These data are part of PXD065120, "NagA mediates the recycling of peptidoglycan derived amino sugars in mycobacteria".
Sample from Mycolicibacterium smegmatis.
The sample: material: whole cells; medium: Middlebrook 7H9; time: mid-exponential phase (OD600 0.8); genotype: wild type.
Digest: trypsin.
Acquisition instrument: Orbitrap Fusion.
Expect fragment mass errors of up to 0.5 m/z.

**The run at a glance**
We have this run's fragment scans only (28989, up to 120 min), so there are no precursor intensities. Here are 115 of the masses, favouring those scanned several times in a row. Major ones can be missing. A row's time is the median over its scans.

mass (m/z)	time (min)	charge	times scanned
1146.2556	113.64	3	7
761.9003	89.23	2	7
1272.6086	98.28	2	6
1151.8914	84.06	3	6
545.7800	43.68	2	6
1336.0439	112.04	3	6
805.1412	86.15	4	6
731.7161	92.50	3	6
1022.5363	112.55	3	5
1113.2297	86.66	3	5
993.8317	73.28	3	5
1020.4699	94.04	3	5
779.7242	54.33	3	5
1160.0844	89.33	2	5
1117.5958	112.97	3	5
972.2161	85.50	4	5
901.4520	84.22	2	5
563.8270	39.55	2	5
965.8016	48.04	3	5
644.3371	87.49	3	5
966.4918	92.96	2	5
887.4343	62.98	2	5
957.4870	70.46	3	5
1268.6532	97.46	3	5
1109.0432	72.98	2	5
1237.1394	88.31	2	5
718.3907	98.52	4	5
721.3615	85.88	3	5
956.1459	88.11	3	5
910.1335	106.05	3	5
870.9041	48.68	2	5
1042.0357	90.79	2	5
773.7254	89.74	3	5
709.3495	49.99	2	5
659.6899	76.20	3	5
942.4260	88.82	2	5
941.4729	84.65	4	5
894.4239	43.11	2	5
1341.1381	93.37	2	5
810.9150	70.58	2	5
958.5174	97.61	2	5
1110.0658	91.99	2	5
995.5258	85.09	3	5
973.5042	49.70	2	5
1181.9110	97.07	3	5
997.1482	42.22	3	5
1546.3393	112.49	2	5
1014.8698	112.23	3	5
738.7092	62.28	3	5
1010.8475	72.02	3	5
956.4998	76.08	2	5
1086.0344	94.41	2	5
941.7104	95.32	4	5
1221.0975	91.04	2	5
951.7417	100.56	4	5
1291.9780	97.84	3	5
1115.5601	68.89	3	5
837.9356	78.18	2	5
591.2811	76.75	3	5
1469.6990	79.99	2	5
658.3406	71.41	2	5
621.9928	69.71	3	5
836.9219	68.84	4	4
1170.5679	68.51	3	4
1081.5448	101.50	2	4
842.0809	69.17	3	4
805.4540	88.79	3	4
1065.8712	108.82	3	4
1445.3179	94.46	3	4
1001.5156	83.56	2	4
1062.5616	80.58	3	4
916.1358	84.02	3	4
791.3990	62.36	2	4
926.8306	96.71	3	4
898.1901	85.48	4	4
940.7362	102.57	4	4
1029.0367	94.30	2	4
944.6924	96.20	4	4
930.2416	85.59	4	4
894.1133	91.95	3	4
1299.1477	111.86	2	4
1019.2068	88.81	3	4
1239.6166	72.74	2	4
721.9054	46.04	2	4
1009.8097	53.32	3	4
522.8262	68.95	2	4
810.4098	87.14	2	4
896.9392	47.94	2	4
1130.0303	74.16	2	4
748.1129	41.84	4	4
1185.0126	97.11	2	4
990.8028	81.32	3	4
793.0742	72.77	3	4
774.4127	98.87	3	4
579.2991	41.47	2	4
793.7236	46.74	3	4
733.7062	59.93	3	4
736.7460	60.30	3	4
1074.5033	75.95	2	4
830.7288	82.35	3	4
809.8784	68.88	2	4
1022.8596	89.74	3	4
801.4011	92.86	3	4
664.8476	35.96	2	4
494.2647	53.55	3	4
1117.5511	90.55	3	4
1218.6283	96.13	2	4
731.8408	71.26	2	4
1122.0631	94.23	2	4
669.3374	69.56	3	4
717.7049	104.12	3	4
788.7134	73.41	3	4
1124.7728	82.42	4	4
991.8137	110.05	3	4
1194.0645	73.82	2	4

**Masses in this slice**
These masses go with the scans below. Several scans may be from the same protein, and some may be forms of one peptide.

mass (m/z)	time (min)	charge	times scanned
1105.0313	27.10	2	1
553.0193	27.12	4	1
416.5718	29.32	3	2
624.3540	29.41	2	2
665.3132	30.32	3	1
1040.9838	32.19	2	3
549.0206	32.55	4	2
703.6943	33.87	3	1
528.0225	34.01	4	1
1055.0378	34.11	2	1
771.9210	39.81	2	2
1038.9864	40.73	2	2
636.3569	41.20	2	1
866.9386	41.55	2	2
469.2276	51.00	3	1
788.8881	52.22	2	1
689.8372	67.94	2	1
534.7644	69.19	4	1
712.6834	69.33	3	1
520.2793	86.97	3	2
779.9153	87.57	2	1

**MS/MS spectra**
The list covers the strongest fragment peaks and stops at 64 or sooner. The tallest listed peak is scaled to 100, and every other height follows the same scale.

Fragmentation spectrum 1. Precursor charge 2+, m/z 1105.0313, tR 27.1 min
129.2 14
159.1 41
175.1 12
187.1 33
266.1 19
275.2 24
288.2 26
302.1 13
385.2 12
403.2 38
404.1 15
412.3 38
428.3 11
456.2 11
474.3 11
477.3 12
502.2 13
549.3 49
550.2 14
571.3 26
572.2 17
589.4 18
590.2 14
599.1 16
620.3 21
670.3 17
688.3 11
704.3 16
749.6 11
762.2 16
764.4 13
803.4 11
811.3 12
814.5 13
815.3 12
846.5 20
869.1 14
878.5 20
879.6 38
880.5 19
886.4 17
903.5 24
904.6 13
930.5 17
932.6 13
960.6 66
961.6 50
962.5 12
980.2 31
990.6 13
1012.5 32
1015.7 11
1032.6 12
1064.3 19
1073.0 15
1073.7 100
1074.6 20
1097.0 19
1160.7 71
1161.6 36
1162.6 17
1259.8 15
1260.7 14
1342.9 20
Ion assignments:
ion	m/z
y(2)+ +KK	275.2
y(3)+ +H	412.3
y(4)+ +H	549.3
y(5)+ +A	620.3
y(7)+ +PE	846.5
y(8)+ +G	903.5
y(9)+ +G	960.6
y(10)+ +L	1073.7
y(11)+ +S	1160.7
y(12)+ +V	1259.8
y(19)++	1012.5
b(2)+ +SV	187.1
b(3)+ +T	288.2
b(5)+ +GE	474.3
b(6)+ +D	589.4
b(7)+ +V	688.3
b(8)+ +D	803.4
y(1)-H2O+	129.2
y(8)-NH3+	886.4
b(5)-H2O+	456.2
b(6)-H2O+	571.3
b(7)-H2O+	670.3
a(2)+	159.1
y(4)+ M+1	550.2
y(8)+ M+1	904.6
y(9)+ M+1	961.6
y(10)+ M+1	1074.6
y(11)+ M+1	1161.6
y(12)+ M+1	1260.7
Proposed sequence: SVTGEDVDM(ox)VSLGGPEAHHKK (prob. 0.99)

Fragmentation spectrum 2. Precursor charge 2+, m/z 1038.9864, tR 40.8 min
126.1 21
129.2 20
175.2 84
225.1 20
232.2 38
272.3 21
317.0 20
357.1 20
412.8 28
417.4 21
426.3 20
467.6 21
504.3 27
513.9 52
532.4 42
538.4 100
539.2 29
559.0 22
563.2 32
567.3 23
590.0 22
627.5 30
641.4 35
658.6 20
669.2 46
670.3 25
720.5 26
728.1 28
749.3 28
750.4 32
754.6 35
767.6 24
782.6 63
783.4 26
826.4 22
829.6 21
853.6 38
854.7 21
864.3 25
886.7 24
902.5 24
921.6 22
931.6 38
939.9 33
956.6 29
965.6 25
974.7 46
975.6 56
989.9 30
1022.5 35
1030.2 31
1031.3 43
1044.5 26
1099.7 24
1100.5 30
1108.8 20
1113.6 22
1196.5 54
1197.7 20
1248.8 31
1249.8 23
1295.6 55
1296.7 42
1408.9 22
Ion assignments:
ion	m/z
y(1)+ +R	175.2
y(4)+ +AYE	538.4
y(9)++	563.2
y(10)+ +A	1196.5
y(11)+ +V	1295.6
y(12)+ +I	1408.9
y(14)++ +C(cam)H	853.6
y(16)++ +GV	931.6
b(5)+	532.4
b(6)+ +H	669.2
b(7)+ +I	782.6
y(6)-NH3+	749.3
y(10)-H2O++	590.0
b(8)-NH3+	864.3
a(5)+	504.3
a(6)+	641.4
prec-H2O++	1030.2
b(6)+ M+1	670.3
b(7)+ M+1	783.4
y(10)+ M+1	1197.7
y(11)+ M+1	1296.7
Proposed sequence: KSGVC(cam)HIVADDELDAYER (prob. 0.99)

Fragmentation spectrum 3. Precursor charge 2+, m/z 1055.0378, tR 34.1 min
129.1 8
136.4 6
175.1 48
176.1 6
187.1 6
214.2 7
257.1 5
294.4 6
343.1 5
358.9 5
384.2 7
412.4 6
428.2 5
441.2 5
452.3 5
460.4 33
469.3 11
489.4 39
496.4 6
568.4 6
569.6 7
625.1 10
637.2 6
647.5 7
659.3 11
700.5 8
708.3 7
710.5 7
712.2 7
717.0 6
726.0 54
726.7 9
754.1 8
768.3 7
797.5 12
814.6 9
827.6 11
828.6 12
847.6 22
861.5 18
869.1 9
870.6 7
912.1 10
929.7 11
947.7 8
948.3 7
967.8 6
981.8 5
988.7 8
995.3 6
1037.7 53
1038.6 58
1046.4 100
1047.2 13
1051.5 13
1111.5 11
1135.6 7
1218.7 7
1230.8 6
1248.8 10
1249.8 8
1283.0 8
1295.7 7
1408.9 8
Ion assignments:
ion	m/z
y(1)+ +R	175.1
y(4)+ +SAR	489.4
y(7)+ +LPD	814.6
y(10)+ +HAL	1135.6
y(10)++	568.4
y(11)+ +L	1248.8
y(11)++	625.1
y(13)++ +SD	726.0
y(16)++ +AGD	847.6
y(17)++ +E	912.1
y(18)++ +A	947.7
b(7)+	659.3
b(9)+ +SD	861.5
b(11)+ +LH	1111.5
b(13)+ +AL	1295.7
b(14)+ +L	1408.9
y(3)-H2O+	384.2
y(7)-NH3+	797.5
y(11)-H2O+	1230.8
b(5)-H2O+	469.3
prec-H2O++	1046.4
y(11)+ M+1	1249.8
Proposed sequence: SKAEAGDSDLHALLPDSARR (prob. 0.99)

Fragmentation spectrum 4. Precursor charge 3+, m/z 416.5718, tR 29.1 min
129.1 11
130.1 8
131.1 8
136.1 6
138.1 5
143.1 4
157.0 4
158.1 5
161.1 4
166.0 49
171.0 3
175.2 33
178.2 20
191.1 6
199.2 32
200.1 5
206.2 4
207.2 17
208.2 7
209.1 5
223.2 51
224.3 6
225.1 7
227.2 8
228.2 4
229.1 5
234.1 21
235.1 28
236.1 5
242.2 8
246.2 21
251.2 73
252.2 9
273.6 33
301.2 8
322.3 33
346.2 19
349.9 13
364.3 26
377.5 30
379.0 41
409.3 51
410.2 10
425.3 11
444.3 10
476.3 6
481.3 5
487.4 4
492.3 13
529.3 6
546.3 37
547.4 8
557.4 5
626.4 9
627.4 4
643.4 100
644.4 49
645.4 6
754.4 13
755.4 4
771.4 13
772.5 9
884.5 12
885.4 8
Ion assignments:
ion	m/z
y(1)+ +R	175.2
y(2)+ +A	246.2
y(3)+ +Y	409.3
y(4)+ +H	546.3
y(5)+ +P	643.4
y(5)++	322.3
y(6)+ +Q	771.4
y(7)+ +L	884.5
y(9)+++ +HL	379.0
b(2)+ +IH	251.2
b(3)+ +L	364.3
y(2)-NH3+	229.1
y(4)-NH3+	529.3
y(6)-NH3+	754.4
b(3)-H2O+	346.2
a(2)+	223.2
immonium Y	136.1
y(3)+ M+1	410.2
y(4)+ M+1	547.4
y(5)+ M+1	644.4
y(6)-NH3+ M+1	755.4
y(7)+ M+1	885.4
Proposed sequence: IHLLQPHYAR (prob. 0.99)

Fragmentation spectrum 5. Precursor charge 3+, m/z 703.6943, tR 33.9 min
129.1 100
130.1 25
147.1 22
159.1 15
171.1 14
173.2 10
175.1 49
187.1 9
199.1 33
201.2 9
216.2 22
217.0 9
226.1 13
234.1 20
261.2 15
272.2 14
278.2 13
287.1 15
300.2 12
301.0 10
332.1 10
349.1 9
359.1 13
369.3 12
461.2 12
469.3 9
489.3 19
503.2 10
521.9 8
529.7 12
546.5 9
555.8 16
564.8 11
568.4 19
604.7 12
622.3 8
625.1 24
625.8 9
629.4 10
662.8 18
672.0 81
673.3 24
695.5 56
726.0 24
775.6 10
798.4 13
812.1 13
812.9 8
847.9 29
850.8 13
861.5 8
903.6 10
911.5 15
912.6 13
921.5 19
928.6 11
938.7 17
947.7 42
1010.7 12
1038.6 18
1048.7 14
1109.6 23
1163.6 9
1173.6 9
Same neutral mass as scan 3, at another charge and at about the same time. Shared peaks include that scan's b(9)+, y(1)+, y(4)+, y(10)++, y(11)++, y(13)++, y(16)++ and y(18)++.
Ion assignments:
ion	m/z
y(1)+ +R	175.1
y(4)+ +SAR	489.3
y(10)++	568.4
y(11)++ +L	625.1
y(13)++ +SD	726.0
y(15)++ +GD	812.1
y(16)++ +A	847.9
y(18)++ +AE	947.7
b(2)+ +SK	216.2
b(3)+ +A	287.1
b(9)+	861.5
b(2)-NH3+	199.1
b(5)-H2O+	469.3
Proposed sequence: SKAEAGDSDLHALLPDSARR (prob. 0.99)

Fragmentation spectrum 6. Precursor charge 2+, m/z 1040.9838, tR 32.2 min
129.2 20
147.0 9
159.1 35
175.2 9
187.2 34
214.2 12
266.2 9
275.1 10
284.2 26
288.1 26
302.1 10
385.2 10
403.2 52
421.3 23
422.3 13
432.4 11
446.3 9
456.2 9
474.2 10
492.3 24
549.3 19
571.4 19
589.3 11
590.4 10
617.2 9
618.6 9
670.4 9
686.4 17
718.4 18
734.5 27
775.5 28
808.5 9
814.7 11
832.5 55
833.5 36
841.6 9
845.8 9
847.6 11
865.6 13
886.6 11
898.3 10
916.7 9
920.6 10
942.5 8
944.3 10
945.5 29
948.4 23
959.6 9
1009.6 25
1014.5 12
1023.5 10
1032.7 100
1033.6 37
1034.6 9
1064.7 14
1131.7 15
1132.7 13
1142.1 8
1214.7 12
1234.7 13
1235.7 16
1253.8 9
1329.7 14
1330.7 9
Relative to scan 1, the neutral mass is about 128.10 Da lighter. Shared peaks include that scan's b(2)+, b(3)+, b(5)+ and b(6)+. Moved by the same mass: that scan's y(2)+ to 147.0 (y(1)+ here), y(3)+ to 284.2 (y(2)+ here), y(4)+ to 421.3 (y(3)+ here), y(5)+ to 492.3 (y(4)+ here), y(7)+ to 718.4 (y(6)+ here).
Ion assignments:
ion	m/z
y(1)+ +K	147.0
y(2)+ +H	284.2
y(3)+ +H	421.3
y(4)+ +A	492.3
y(6)+ +PE	718.4
y(7)+ +G	775.5
y(8)+ +G	832.5
y(9)+ +L	945.5
y(11)+ +VS	1131.7
b(2)+ +SV	187.2
b(3)+ +T	288.1
b(5)+ +GE	474.2
b(6)+ +D	589.3
y(1)-H2O+	129.2
y(2)-H2O+	266.2
y(3)-H2O+	403.2
y(10)-H2O+	1014.5
b(5)-H2O+	456.2
b(6)-H2O+	571.4
b(7)-H2O+	670.4
a(2)+	159.1
a(5)+	446.3
y(8)+ M+1	833.5
y(11)+ M+1	1132.7
Proposed sequence: SVTGEDVDM(ox)VSLGGPEAHHK (prob. 0.99)

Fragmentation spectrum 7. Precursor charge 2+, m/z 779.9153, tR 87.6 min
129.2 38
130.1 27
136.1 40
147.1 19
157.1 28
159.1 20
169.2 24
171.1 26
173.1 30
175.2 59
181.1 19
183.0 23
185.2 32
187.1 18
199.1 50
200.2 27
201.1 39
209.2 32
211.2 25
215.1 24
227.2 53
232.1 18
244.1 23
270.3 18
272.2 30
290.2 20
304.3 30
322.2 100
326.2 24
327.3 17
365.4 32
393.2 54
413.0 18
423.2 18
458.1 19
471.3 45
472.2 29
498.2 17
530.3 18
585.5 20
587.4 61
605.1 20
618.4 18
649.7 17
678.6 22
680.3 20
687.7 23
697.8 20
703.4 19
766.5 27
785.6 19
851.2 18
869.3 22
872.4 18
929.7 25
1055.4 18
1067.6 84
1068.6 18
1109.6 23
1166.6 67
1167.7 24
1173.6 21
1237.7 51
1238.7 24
Ion assignments:
ion	m/z
y(1)+ +R	175.2
y(6)+	766.5
y(9)+ +GLM	1067.6
y(10)+ +V	1166.6
y(11)+ +A	1237.7
b(2)+ +AL	185.2
b(3)+ +H	322.2
b(4)+ +A	393.2
b(3)-H2O+	304.3
a(2)+ or y(1)-H2O+	157.1
y(9)+ M+1	1068.6
y(10)+ M+1	1167.7
y(11)+ M+1	1238.7
Proposed sequence: ALHAVGLMFEAMIR (prob. 0.90)

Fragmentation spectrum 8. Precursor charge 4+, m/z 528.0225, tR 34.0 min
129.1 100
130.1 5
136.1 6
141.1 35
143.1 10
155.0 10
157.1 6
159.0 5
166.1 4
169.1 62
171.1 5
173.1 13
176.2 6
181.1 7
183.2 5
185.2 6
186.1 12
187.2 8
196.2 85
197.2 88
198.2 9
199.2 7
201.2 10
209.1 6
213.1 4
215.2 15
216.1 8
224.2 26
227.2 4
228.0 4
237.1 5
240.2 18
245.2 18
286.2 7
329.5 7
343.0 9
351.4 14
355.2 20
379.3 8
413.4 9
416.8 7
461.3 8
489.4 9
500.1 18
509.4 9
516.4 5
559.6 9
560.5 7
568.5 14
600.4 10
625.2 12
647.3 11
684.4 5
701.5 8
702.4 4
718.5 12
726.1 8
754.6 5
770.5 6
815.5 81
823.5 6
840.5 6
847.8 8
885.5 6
The same neutral mass as scan 3, in a different charge state and at about the same time. Recurring here: that scan's y(4)+, y(10)++, y(11)++, y(13)++ and y(16)++.
Ion assignments:
ion	m/z
y(4)+	489.4
y(4)++	245.2
y(6)+ +PD	701.5
y(6)++	351.4
y(9)++ +ALL	500.1
y(10)++ +H	568.5
y(11)++ +L	625.2
y(13)++ +SD	726.1
y(16)++ +AGD	847.8
y(6)-NH3+	684.4
y(6)+ M+1	702.4
Proposed sequence: SKAEAGDSDLHALLPDSARR (prob. 0.99)

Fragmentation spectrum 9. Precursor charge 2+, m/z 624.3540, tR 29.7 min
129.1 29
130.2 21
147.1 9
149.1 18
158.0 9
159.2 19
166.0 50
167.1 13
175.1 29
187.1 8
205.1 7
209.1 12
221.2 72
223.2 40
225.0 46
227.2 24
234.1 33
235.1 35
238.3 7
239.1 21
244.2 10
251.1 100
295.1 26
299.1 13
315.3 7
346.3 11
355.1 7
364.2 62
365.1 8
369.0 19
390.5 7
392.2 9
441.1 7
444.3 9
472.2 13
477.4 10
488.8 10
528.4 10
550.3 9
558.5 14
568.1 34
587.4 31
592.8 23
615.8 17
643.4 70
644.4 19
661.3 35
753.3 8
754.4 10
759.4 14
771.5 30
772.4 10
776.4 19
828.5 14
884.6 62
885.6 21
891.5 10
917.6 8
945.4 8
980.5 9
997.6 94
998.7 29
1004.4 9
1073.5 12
The same neutral mass as scan 4, at another charge. Recurring here: that scan's b(2)+, b(3)+, y(1)+, y(5)+, y(6)+ and y(7)+.
Ion assignments:
ion	m/z
y(1)+ +R	175.1
y(5)+	643.4
y(6)+ +Q	771.5
y(7)+ +L	884.6
y(8)+ +L	997.6
y(9)++ +H	568.1
b(2)+ +IH	251.1
b(3)+ +L	364.2
b(4)+ +L	477.4
b(9)+	1073.5
y(3)-NH3+	392.2
y(4)-H2O+	528.4
y(6)-NH3+	754.4
b(3)-H2O+	346.3
b(5)-H2O+	587.4
a(2)+	223.2
b(3)+ M+1	365.1
y(5)+ M+1	644.4
y(6)+ M+1	772.4
y(7)+ M+1	885.6
y(8)+ M+1	998.7
Proposed sequence: IHLLQPHYAR (prob. 0.99)

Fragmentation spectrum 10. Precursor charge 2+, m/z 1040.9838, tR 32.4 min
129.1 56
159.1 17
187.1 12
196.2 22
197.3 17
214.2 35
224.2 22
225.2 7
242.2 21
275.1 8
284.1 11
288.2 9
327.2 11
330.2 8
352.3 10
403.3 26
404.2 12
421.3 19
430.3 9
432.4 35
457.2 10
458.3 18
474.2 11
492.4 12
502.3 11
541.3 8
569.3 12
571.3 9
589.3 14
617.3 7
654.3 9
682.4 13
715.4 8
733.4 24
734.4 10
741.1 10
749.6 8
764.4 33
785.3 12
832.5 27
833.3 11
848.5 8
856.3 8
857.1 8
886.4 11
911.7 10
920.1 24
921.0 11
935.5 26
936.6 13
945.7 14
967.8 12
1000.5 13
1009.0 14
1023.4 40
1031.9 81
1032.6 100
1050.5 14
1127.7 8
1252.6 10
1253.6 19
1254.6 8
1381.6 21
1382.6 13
The same precursor as scan 6 and at about the same time. The peaks in common include scan 6's b(3)+, b(5)+, b(6)+, y(2)+, y(3)+, y(4)+, y(8)+ and y(9)+.
Ion assignments:
ion	m/z
y(2)+ +HK	284.1
y(3)+ +H	421.3
y(4)+ +A	492.4
y(8)+	832.5
y(9)+ +L	945.7
y(10)+ +S	1032.6
b(2)+ +SV	187.1
b(3)+ +T	288.2
b(5)+ +GE	474.2
b(6)+ +D	589.3
y(1)-H2O+	129.1
y(3)-H2O+	403.3
b(4)-H2O+	327.2
b(6)-H2O+	571.3
a(2)+	159.1
prec-H2O++	1031.9
y(8)+ M+1	833.3
Proposed sequence: SVTGEDVDM(ox)VSLGGPEAHHK (prob. 0.99)

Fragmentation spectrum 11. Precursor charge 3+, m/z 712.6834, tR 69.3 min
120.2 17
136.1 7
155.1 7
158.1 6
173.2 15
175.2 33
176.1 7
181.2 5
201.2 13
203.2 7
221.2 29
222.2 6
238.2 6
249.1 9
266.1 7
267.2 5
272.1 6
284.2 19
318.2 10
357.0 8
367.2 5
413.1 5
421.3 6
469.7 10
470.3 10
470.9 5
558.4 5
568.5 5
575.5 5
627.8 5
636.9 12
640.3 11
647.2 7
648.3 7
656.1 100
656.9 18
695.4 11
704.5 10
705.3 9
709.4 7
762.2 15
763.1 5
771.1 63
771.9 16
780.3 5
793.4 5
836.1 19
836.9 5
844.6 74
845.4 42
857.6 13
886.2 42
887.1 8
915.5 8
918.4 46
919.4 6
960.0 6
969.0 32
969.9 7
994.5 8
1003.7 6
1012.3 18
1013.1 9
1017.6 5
Ion assignments:
ion	m/z
y(1)+ +R	175.2
y(5)++	357.0
y(7)++ +LL	469.7
y(11)++	656.1
y(13)++ +DD	771.1
y(14)++ +F	844.6
y(15)++ +F	918.4
y(16)++ +T	969.0
y(17)++ +S	1012.3
b(2)+ +LS	201.2
y(1)-NH3+	158.1
y(2)-H2O+	272.1
y(5)-NH3+	695.4
b(3)-H2O+	284.2
a(2)+	173.2
immonium F	120.2
Proposed sequence: LSTFFDDGSVELLHERDR (prob. 0.99)

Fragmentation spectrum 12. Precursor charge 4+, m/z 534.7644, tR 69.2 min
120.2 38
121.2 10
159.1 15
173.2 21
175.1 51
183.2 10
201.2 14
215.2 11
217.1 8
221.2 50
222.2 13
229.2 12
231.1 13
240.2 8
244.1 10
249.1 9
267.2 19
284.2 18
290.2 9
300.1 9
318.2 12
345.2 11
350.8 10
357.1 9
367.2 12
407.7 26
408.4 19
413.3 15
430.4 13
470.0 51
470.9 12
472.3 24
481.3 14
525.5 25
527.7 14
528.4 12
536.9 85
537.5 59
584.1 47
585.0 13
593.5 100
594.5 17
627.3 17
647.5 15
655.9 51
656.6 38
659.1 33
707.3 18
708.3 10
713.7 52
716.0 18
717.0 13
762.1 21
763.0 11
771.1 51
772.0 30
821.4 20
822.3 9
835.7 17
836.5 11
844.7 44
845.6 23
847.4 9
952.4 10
Same neutral mass as scan 11, at another charge and at about the same time. Shared peaks include that scan's b(2)+, y(1)+, y(7)++, y(11)++, y(13)++ and y(14)++.
Ion assignments:
ion	m/z
y(1)+ +R	175.1
y(2)+ +D	290.2
y(7)++	470.0
y(9)++ +VE	584.1
y(10)++ +S	627.3
y(11)++ +G	655.9
y(12)++ +D	713.7
y(13)++ +D	771.1
y(14)++ +F	844.7
b(2)+ +LS	201.2
b(12)++	656.6
b(2)-H2O+	183.2
b(3)-H2O+	284.2
a(2)+	173.2
immonium F	120.2
Proposed sequence: LSTFFDDGSVELLHERDR (prob. 0.99)

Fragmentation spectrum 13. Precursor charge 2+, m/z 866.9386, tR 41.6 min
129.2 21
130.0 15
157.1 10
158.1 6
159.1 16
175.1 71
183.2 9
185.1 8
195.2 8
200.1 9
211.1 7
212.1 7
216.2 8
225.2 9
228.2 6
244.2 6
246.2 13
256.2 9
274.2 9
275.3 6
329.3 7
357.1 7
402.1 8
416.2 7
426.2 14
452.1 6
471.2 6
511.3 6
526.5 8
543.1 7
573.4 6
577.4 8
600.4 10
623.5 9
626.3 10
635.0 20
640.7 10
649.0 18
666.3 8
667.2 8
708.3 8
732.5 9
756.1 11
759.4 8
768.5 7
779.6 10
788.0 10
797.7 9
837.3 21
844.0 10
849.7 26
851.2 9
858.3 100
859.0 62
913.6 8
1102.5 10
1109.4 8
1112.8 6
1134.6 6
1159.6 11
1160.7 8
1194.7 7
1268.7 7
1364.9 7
Ion assignments:
ion	m/z
y(1)+ +R	175.1
y(6)+	759.4
y(12)++	732.5
b(4)+	426.2
b(9)+	1102.5
b(10)+ +G	1159.6
b(11)++ +H	649.0
y(1)-H2O+	157.1
a(1)+	129.2
a(5)+	511.3
a(11)+	1268.7
prec-H2O++	858.3
b(10)+ M+1	1160.7
Proposed sequence: RLVGLFC(cam)QQGHFDR (prob. 0.99)

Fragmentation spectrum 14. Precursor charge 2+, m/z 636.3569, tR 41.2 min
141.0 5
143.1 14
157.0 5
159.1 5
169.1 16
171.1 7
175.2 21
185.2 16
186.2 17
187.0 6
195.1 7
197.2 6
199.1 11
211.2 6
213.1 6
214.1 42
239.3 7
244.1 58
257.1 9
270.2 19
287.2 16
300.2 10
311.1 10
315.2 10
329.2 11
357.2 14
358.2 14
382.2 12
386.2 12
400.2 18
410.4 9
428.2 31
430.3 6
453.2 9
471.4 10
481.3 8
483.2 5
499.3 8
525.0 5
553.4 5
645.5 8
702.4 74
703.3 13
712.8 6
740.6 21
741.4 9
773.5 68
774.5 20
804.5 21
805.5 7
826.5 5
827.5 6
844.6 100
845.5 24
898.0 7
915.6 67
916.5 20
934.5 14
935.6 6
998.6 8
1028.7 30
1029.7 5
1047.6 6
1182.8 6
Ion assignments:
ion	m/z
y(1)+ +R	175.2
y(6)+	645.5
y(7)+ +G	702.4
y(8)+ +A	773.5
y(9)+ +A	844.6
y(10)+ +A	915.6
y(11)+ +L	1028.7
b(3)+ +SGV	244.1
b(4)+ +L	357.2
b(5)+ +A	428.2
b(6)+ +A	499.3
b(12)+	998.6
y(9)-H2O+	826.5
b(5)-H2O+	410.4
b(6)-H2O+	481.3
b(7)-NH3+	553.4
a(4)+	329.2
a(5)+	400.2
a(6)+	471.4
y(7)+ M+1	703.3
y(8)+ M+1	774.5
y(9)+ M+1	845.5
y(10)+ M+1	916.5
y(11)+ M+1	1029.7
Proposed sequence: SGVLAAAGTVNGVR (prob. 0.98)

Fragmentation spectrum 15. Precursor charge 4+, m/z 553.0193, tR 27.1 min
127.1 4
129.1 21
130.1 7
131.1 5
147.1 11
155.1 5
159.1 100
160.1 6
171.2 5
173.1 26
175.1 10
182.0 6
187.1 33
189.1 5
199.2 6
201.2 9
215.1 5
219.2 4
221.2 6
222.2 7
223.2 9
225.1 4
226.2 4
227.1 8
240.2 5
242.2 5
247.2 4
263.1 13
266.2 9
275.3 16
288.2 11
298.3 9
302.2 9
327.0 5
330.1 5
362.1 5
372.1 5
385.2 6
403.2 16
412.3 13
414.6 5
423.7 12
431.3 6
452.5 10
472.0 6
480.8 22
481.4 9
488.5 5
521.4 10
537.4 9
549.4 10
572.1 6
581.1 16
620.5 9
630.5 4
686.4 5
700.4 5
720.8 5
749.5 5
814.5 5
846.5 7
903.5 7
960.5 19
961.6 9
Same neutral mass as scan 1, in a different charge state and at about the same time. Recurring here: scan 1's b(3)+, y(2)+, y(3)+, y(4)+, y(5)+, y(7)+, y(8)+ and y(9)+.
Ion assignments:
ion	m/z
y(1)+ +K	147.1
y(2)+ +K	275.3
y(3)+ +H	412.3
y(4)+ +H	549.4
y(5)+ +A	620.5
y(6)+ +E	749.5
y(7)+ +P	846.5
y(7)++	423.7
y(8)+ +G	903.5
y(8)++	452.5
y(9)+ +G	960.5
y(9)++	480.8
y(10)++ +L	537.4
y(11)++ +S	581.1
y(12)++ +V	630.5
b(2)+ +SV	187.1
b(3)+ +T	288.2
b(4)++ +G	173.1
y(1)-H2O+	129.1
a(2)+	159.1
Proposed sequence: SVTGEDVDM(ox)VSLGGPEAHHKK (prob. 0.99)

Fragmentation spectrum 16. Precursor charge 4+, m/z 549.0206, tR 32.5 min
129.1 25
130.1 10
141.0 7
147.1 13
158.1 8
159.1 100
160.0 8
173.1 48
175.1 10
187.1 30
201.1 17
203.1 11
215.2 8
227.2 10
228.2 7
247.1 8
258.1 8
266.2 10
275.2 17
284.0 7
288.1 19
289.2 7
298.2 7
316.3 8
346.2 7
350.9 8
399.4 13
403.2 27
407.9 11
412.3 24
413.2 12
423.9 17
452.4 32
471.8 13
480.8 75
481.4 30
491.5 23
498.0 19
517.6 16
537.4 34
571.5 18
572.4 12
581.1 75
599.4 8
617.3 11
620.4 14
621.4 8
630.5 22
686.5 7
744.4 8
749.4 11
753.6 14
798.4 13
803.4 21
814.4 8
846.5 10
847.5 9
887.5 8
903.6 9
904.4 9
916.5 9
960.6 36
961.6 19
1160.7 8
Compared with scan 1, the neutral mass is about 15.99 Da lighter. Shared peaks include scan 1's b(8)+, y(2)+, y(3)+, y(5)+, y(7)+, y(8)+, y(9)+ and y(11)+.
Ion assignments:
ion	m/z
y(1)+ +K	147.1
y(2)+ +K	275.2
y(3)+ +H	412.3
y(5)+ +AH	620.4
y(6)+ +E	749.4
y(7)+ +P	846.5
y(7)++	423.9
y(8)+ +G	903.6
y(8)++	452.4
y(9)+ +G	960.6
y(9)++	480.8
y(10)++ +L	537.4
y(11)+ +S	1160.7
y(11)++	581.1
y(12)++ +V	630.5
y(14)++ +DM	753.6
b(2)+ +SV	187.1
b(3)+ +T	288.1
b(4)++ +G	173.1
b(8)+	803.4
y(1)-H2O+	129.1
y(14)-H2O++	744.4
a(2)+	159.1
b(12)++ or y(17)+++	617.3
y(9)+ M+1	961.6
Proposed sequence: SVTGEDVDMVSLGGPEAHHKK (prob. 0.99)

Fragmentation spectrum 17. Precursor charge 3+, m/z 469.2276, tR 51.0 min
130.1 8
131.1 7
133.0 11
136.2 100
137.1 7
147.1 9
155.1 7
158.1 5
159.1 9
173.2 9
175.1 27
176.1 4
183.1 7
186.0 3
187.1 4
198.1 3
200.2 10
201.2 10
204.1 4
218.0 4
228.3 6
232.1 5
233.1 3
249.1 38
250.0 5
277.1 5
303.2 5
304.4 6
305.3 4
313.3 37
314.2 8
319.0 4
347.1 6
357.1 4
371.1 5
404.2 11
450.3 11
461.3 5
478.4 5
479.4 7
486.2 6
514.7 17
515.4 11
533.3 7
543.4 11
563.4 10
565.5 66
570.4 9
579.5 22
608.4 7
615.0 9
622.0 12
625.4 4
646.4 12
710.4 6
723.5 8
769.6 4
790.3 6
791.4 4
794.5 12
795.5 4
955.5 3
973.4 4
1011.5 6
Ion assignments:
ion	m/z
y(1)+ +R	175.1
y(3)+ +FR	478.4
y(4)+ +F	625.4
y(7)++ +C(cam)AD	486.2
y(8)++ +G	514.7
y(9)++ +T	565.5
y(10)++ +L	622.0
b(2)+ +YL	277.1
y(1)-NH3+	158.1
a(2)+	249.1
y(4)++ or y(2)-H2O+	313.3
immonium Y	136.2
Proposed sequence: YLTGC(cam)ADFFRR (prob. 0.99)

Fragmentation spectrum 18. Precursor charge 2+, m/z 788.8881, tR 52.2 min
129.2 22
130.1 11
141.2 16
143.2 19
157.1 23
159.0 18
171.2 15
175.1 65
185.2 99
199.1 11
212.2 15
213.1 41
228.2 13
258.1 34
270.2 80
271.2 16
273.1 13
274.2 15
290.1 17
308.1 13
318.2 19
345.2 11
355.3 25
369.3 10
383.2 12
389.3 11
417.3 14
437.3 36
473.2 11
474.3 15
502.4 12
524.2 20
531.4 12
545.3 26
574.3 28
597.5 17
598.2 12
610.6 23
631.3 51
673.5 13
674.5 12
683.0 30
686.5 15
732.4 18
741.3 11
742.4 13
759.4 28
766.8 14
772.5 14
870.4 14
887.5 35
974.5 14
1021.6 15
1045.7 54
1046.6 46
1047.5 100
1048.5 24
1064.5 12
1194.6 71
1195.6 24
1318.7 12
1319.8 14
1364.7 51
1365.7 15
Against scan 13, this peptide measures about 156.10 Da lighter. Recurring here: that scan's y(1)+, y(6)+ and y(12)++. Shifted by that mass: scan 13's b(4)+ to 270.2 (b(3)+ here).
Ion assignments:
ion	m/z
y(1)+ +R	175.1
y(2)+ +D	290.1
y(3)+ +F	437.3
y(4)+ +H	574.3
y(5)+ +G	631.3
y(6)+ +Q	759.4
y(7)+ +Q	887.5
y(8)+ +C(cam)	1047.5
y(9)+ +F	1194.6
y(11)+ +GL	1364.7
y(11)++	683.0
y(12)++ +V	732.4
b(2)+ +LV	213.1
b(3)+ +G	270.2
b(4)+ +L	383.2
y(1)-H2O+	157.1
y(2)-NH3+	273.1
y(6)-H2O+	741.3
y(6)-NH3+	742.4
y(7)-NH3+	870.4
a(2)+	185.2
a(4)+	355.3
a(5)+	502.4
y(8)+ M+1	1048.5
y(9)+ M+1	1195.6
y(11)+ M+1	1365.7
Proposed sequence: LVGLFC(cam)QQGHFDR (prob. 0.99)

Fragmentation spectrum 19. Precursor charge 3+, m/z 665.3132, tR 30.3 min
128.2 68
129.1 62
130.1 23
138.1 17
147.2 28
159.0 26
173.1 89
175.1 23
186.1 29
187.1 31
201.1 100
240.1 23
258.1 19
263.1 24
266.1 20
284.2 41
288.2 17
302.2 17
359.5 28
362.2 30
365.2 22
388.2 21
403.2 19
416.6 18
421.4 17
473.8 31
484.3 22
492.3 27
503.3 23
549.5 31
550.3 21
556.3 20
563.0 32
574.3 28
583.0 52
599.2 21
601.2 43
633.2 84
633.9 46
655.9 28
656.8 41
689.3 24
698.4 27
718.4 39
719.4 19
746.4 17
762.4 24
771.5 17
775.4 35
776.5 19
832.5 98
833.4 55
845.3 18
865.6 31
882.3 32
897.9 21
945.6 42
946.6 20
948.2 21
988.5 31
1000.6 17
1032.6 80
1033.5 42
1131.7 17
Against scan 6, the neutral mass is about 87.04 Da lighter. Recurring here: scan 6's y(2)+, y(3)+, y(4)+, y(6)+, y(7)+, y(8)+, y(9)+ and y(11)+. Moved by the same mass: that scan's b(3)+ to 201.1 (b(2)+ here).
Ion assignments:
ion	m/z
y(1)+ +K	147.2
y(2)+ +H	284.2
y(3)+ +H	421.4
y(4)+ +A	492.3
y(6)+ +PE	718.4
y(7)+ +G	775.4
y(7)++	388.2
y(8)+ +G	832.5
y(9)+ +L	945.6
y(10)+ +S	1032.6
y(11)+ +V	1131.7
y(17)++	897.9
y(18)++ +T	948.2
b(2)+ +VT	201.1
b(3)+ +G	258.1
b(6)+ +EDV	601.2
y(3)-H2O+	403.2
b(3)-H2O+	240.1
b(5)-H2O+	484.3
b(7)-H2O+	698.4
b(8)-H2O+	845.3
a(2)+	173.1
y(6)+ M+1	719.4
y(7)+ M+1	776.5
y(8)+ M+1	833.4
y(9)+ M+1	946.6
y(10)+ M+1	1033.5
Proposed sequence: VTGEDVDM(ox)VSLGGPEAHHK (prob. 0.99)

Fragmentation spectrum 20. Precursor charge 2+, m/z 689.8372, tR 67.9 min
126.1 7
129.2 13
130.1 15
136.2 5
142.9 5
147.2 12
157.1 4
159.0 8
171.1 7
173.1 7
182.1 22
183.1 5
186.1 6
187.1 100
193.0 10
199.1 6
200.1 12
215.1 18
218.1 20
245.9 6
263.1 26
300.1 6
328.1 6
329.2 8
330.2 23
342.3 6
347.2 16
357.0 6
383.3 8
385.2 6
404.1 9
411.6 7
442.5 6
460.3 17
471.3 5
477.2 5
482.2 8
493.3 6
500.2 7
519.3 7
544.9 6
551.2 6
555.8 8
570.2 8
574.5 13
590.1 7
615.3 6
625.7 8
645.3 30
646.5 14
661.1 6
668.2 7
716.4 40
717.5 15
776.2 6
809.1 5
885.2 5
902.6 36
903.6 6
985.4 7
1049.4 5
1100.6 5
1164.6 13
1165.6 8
Ion assignments:
ion	m/z
y(1)+ +K	147.2
y(2)+ +A	218.1
y(3)+ +E	347.2
y(4)+ +L	460.3
y(5)+ +N	574.5
y(7)+ +AA	716.4
y(8)+ +W	902.6
y(10)+ +DM(ox)	1164.6
b(2)+ +TL	215.1
b(3)+ +D	330.2
b(4)+ +M(ox)	477.2
y(1)-H2O+	129.2
y(1)-NH3+	130.1
y(2)-H2O+	200.1
y(3)-H2O+	329.2
b(5)-H2O+	645.3
a(2)+	187.1
immonium W	159.0
b(5)-H2O+ M+1	646.5
y(7)+ M+1	717.5
y(8)+ M+1	903.6
y(10)+ M+1	1165.6
Proposed sequence: TLDM(ox)WAANLEAK (prob. 0.99)

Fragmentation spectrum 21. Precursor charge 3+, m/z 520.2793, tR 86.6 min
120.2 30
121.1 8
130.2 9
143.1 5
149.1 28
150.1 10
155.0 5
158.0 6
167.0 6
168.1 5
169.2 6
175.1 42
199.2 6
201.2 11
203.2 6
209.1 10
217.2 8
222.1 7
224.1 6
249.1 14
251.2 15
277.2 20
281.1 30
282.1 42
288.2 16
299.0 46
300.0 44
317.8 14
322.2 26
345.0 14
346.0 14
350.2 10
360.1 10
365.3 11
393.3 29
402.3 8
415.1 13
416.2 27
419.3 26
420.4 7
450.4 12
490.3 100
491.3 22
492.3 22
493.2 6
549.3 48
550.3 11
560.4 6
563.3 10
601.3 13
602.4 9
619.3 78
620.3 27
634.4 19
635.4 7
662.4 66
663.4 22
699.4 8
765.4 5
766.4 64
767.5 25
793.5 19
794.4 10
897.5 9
Same neutral mass as scan 7, in a different charge state. Recurring here: that scan's b(3)+, b(4)+, y(1)+ and y(6)+.
Ion assignments:
ion	m/z
y(1)+ +R	175.1
y(2)+ +I	288.2
y(3)+ +M	419.3
y(4)+ +A	490.3
y(5)+ +E	619.3
y(6)+ +F	766.4
y(7)+ +M	897.5
b(3)+ +ALH	322.2
b(4)+ +A	393.3
b(5)+ +V	492.3
b(6)+ +G	549.3
b(7)+ +L	662.4
b(8)+ +M	793.5
y(1)-NH3+	158.0
y(3)-NH3+	402.3
y(5)-H2O+	601.3
a(4)+	365.3
immonium F	120.2
y(3)+ M+1	420.4
y(4)+ M+1	491.3
b(5)+ M+1	493.2
b(6)+ M+1	550.3
y(5)+ M+1	620.3
b(7)+ M+1	663.4
y(6)+ M+1	767.5
b(8)+ M+1	794.4
Proposed sequence: ALHAVGLMFEAMIR (prob. 0.99)

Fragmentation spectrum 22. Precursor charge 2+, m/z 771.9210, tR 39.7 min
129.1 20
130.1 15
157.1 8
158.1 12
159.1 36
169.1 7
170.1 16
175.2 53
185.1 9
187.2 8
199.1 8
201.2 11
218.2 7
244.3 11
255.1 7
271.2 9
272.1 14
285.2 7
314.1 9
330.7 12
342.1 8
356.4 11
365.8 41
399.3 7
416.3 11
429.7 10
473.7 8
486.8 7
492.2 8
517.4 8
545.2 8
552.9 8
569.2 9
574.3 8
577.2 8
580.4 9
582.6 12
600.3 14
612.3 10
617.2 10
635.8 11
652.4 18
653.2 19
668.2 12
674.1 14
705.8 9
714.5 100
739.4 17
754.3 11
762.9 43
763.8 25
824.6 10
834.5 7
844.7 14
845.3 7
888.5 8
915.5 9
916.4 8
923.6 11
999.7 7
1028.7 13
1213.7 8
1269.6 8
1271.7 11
Against scan 14, the neutral mass is about 271.13 Da heavier. Recurring here: scan 14's y(1)+, y(9)+, y(10)+ and y(11)+. Moved by the same mass: scan 14's b(12)+ to 1269.6 (b(14)+ here).
Ion assignments:
ion	m/z
y(1)+ +R	175.2
y(9)+	844.7
y(10)+ +A	915.5
y(11)+ +L	1028.7
y(14)+ +SGV	1271.7
y(15)++ +R	714.5
b(2)+ +DR	272.1
b(4)+ +SG	416.3
b(11)+	999.7
b(14)+ +VNG	1269.6
y(1)-H2O+	157.1
y(1)-NH3+	158.1
b(2)-NH3+	255.1
b(3)-NH3+	342.1
b(4)-NH3+	399.3
b(9)-NH3+	824.6
a(2)+	244.3
a(6)+	600.3
prec-H2O++	762.9
Proposed sequence: DRSGVLAAAGTVNGVR (prob. 0.99)

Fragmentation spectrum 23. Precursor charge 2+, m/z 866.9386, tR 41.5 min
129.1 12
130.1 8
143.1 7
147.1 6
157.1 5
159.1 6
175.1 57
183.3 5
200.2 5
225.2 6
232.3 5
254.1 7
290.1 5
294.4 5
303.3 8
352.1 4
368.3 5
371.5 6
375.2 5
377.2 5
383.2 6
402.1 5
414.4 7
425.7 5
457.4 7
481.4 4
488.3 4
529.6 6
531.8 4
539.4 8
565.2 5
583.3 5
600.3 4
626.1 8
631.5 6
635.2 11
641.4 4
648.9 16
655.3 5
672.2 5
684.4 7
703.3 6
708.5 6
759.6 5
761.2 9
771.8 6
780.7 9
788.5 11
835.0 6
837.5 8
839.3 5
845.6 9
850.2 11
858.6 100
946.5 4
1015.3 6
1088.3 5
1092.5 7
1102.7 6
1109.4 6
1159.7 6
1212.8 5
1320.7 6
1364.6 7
The same precursor as scan 13 and at about the same time. Recurring here: that scan's b(9)+, b(10)+, b(11)++ and y(1)+.
Ion assignments:
ion	m/z
y(1)+ +R	175.1
y(2)+ +D	290.1
y(5)+ +GHF	631.5
y(11)+	1364.6
b(5)+	539.4
b(9)+	1102.7
b(10)+ +G	1159.7
b(11)++ +H	648.9
y(1)-H2O+	157.1
a(1)+	129.1
a(8)+	946.5
Proposed sequence: RLVGLFC(cam)QQGHFDR (prob. 0.99)

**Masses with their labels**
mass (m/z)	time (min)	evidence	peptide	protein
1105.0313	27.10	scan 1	SVTGEDVDM(ox)VSLGGPEAHHKK	Propionyl-CoA carboxylase beta chain (A0R0B6)
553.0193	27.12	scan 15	SVTGEDVDM(ox)VSLGGPEAHHKK	Propionyl-CoA carboxylase beta chain (A0R0B6)
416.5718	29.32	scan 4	IHLLQPHYAR	Methoxy mycolic acid synthase 1 (A0QQX8)
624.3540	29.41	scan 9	IHLLQPHYAR	Methoxy mycolic acid synthase 1 (A0QQX8)
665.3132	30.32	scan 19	VTGEDVDM(ox)VSLGGPEAHHK	Propionyl-CoA carboxylase beta chain (A0R0B6)
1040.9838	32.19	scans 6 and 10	SVTGEDVDM(ox)VSLGGPEAHHK	Propionyl-CoA carboxylase beta chain (A0R0B6)
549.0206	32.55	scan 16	SVTGEDVDMVSLGGPEAHHKK	Propionyl-CoA carboxylase beta chain (A0R0B6)
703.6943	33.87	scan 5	SKAEAGDSDLHALLPDSARR	Propionyl-CoA carboxylase beta chain (A0R0B6)
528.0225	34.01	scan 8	SKAEAGDSDLHALLPDSARR	Propionyl-CoA carboxylase beta chain (A0R0B6)
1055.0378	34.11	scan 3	SKAEAGDSDLHALLPDSARR	Propionyl-CoA carboxylase beta chain (A0R0B6)
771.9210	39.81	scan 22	DRSGVLAAAGTVNGVR	Propionyl-CoA carboxylase beta chain (A0R0B6)
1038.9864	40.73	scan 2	KSGVC(cam)HIVADDELDAYER	Propionyl-CoA carboxylase beta chain (A0R0B6)
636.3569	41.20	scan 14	SGVLAAAGTVNGVR	Propionyl-CoA carboxylase beta chain (A0R0B6)
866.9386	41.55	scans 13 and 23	RLVGLFC(cam)QQGHFDR	Propionyl-CoA carboxylase beta chain (A0R0B6)
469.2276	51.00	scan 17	YLTGC(cam)ADFFRR	Methoxy mycolic acid synthase 1 (A0QQX8)
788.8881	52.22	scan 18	LVGLFC(cam)QQGHFDR	Propionyl-CoA carboxylase beta chain (A0R0B6)
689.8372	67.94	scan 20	TLDM(ox)WAANLEAK	Methoxy mycolic acid synthase 1 (A0QQX8)
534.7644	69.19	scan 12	LSTFFDDGSVELLHERDR	Propionyl-CoA carboxylase beta chain (A0R0B6)
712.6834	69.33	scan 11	LSTFFDDGSVELLHERDR	Propionyl-CoA carboxylase beta chain (A0R0B6)
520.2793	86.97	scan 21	ALHAVGLMFEAMIR	Propionyl-CoA carboxylase beta chain (A0R0B6)
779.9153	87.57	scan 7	ALHAVGLMFEAMIR	Propionyl-CoA carboxylase beta chain (A0R0B6)

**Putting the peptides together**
- Scans 1, 2, 3, 5, 6, 7, 8, 10, 11, 12, 13, 14, 15, 16, 18, 19, 21, 22 and 23: 11 peptides of Propionyl-CoA carboxylase beta chain (MSMEG_4329, A0R0B6). These scans cover residues 22-53, 107-120, 167-204 and 207-240 of its 474 residues.
- Scans 4, 9, 17 and 20: 3 peptides of Methoxy mycolic acid synthase 1 (MSMEG_0913, A0QQX8). These scans cover residues 228-249 and 268-278 of its 290 residues.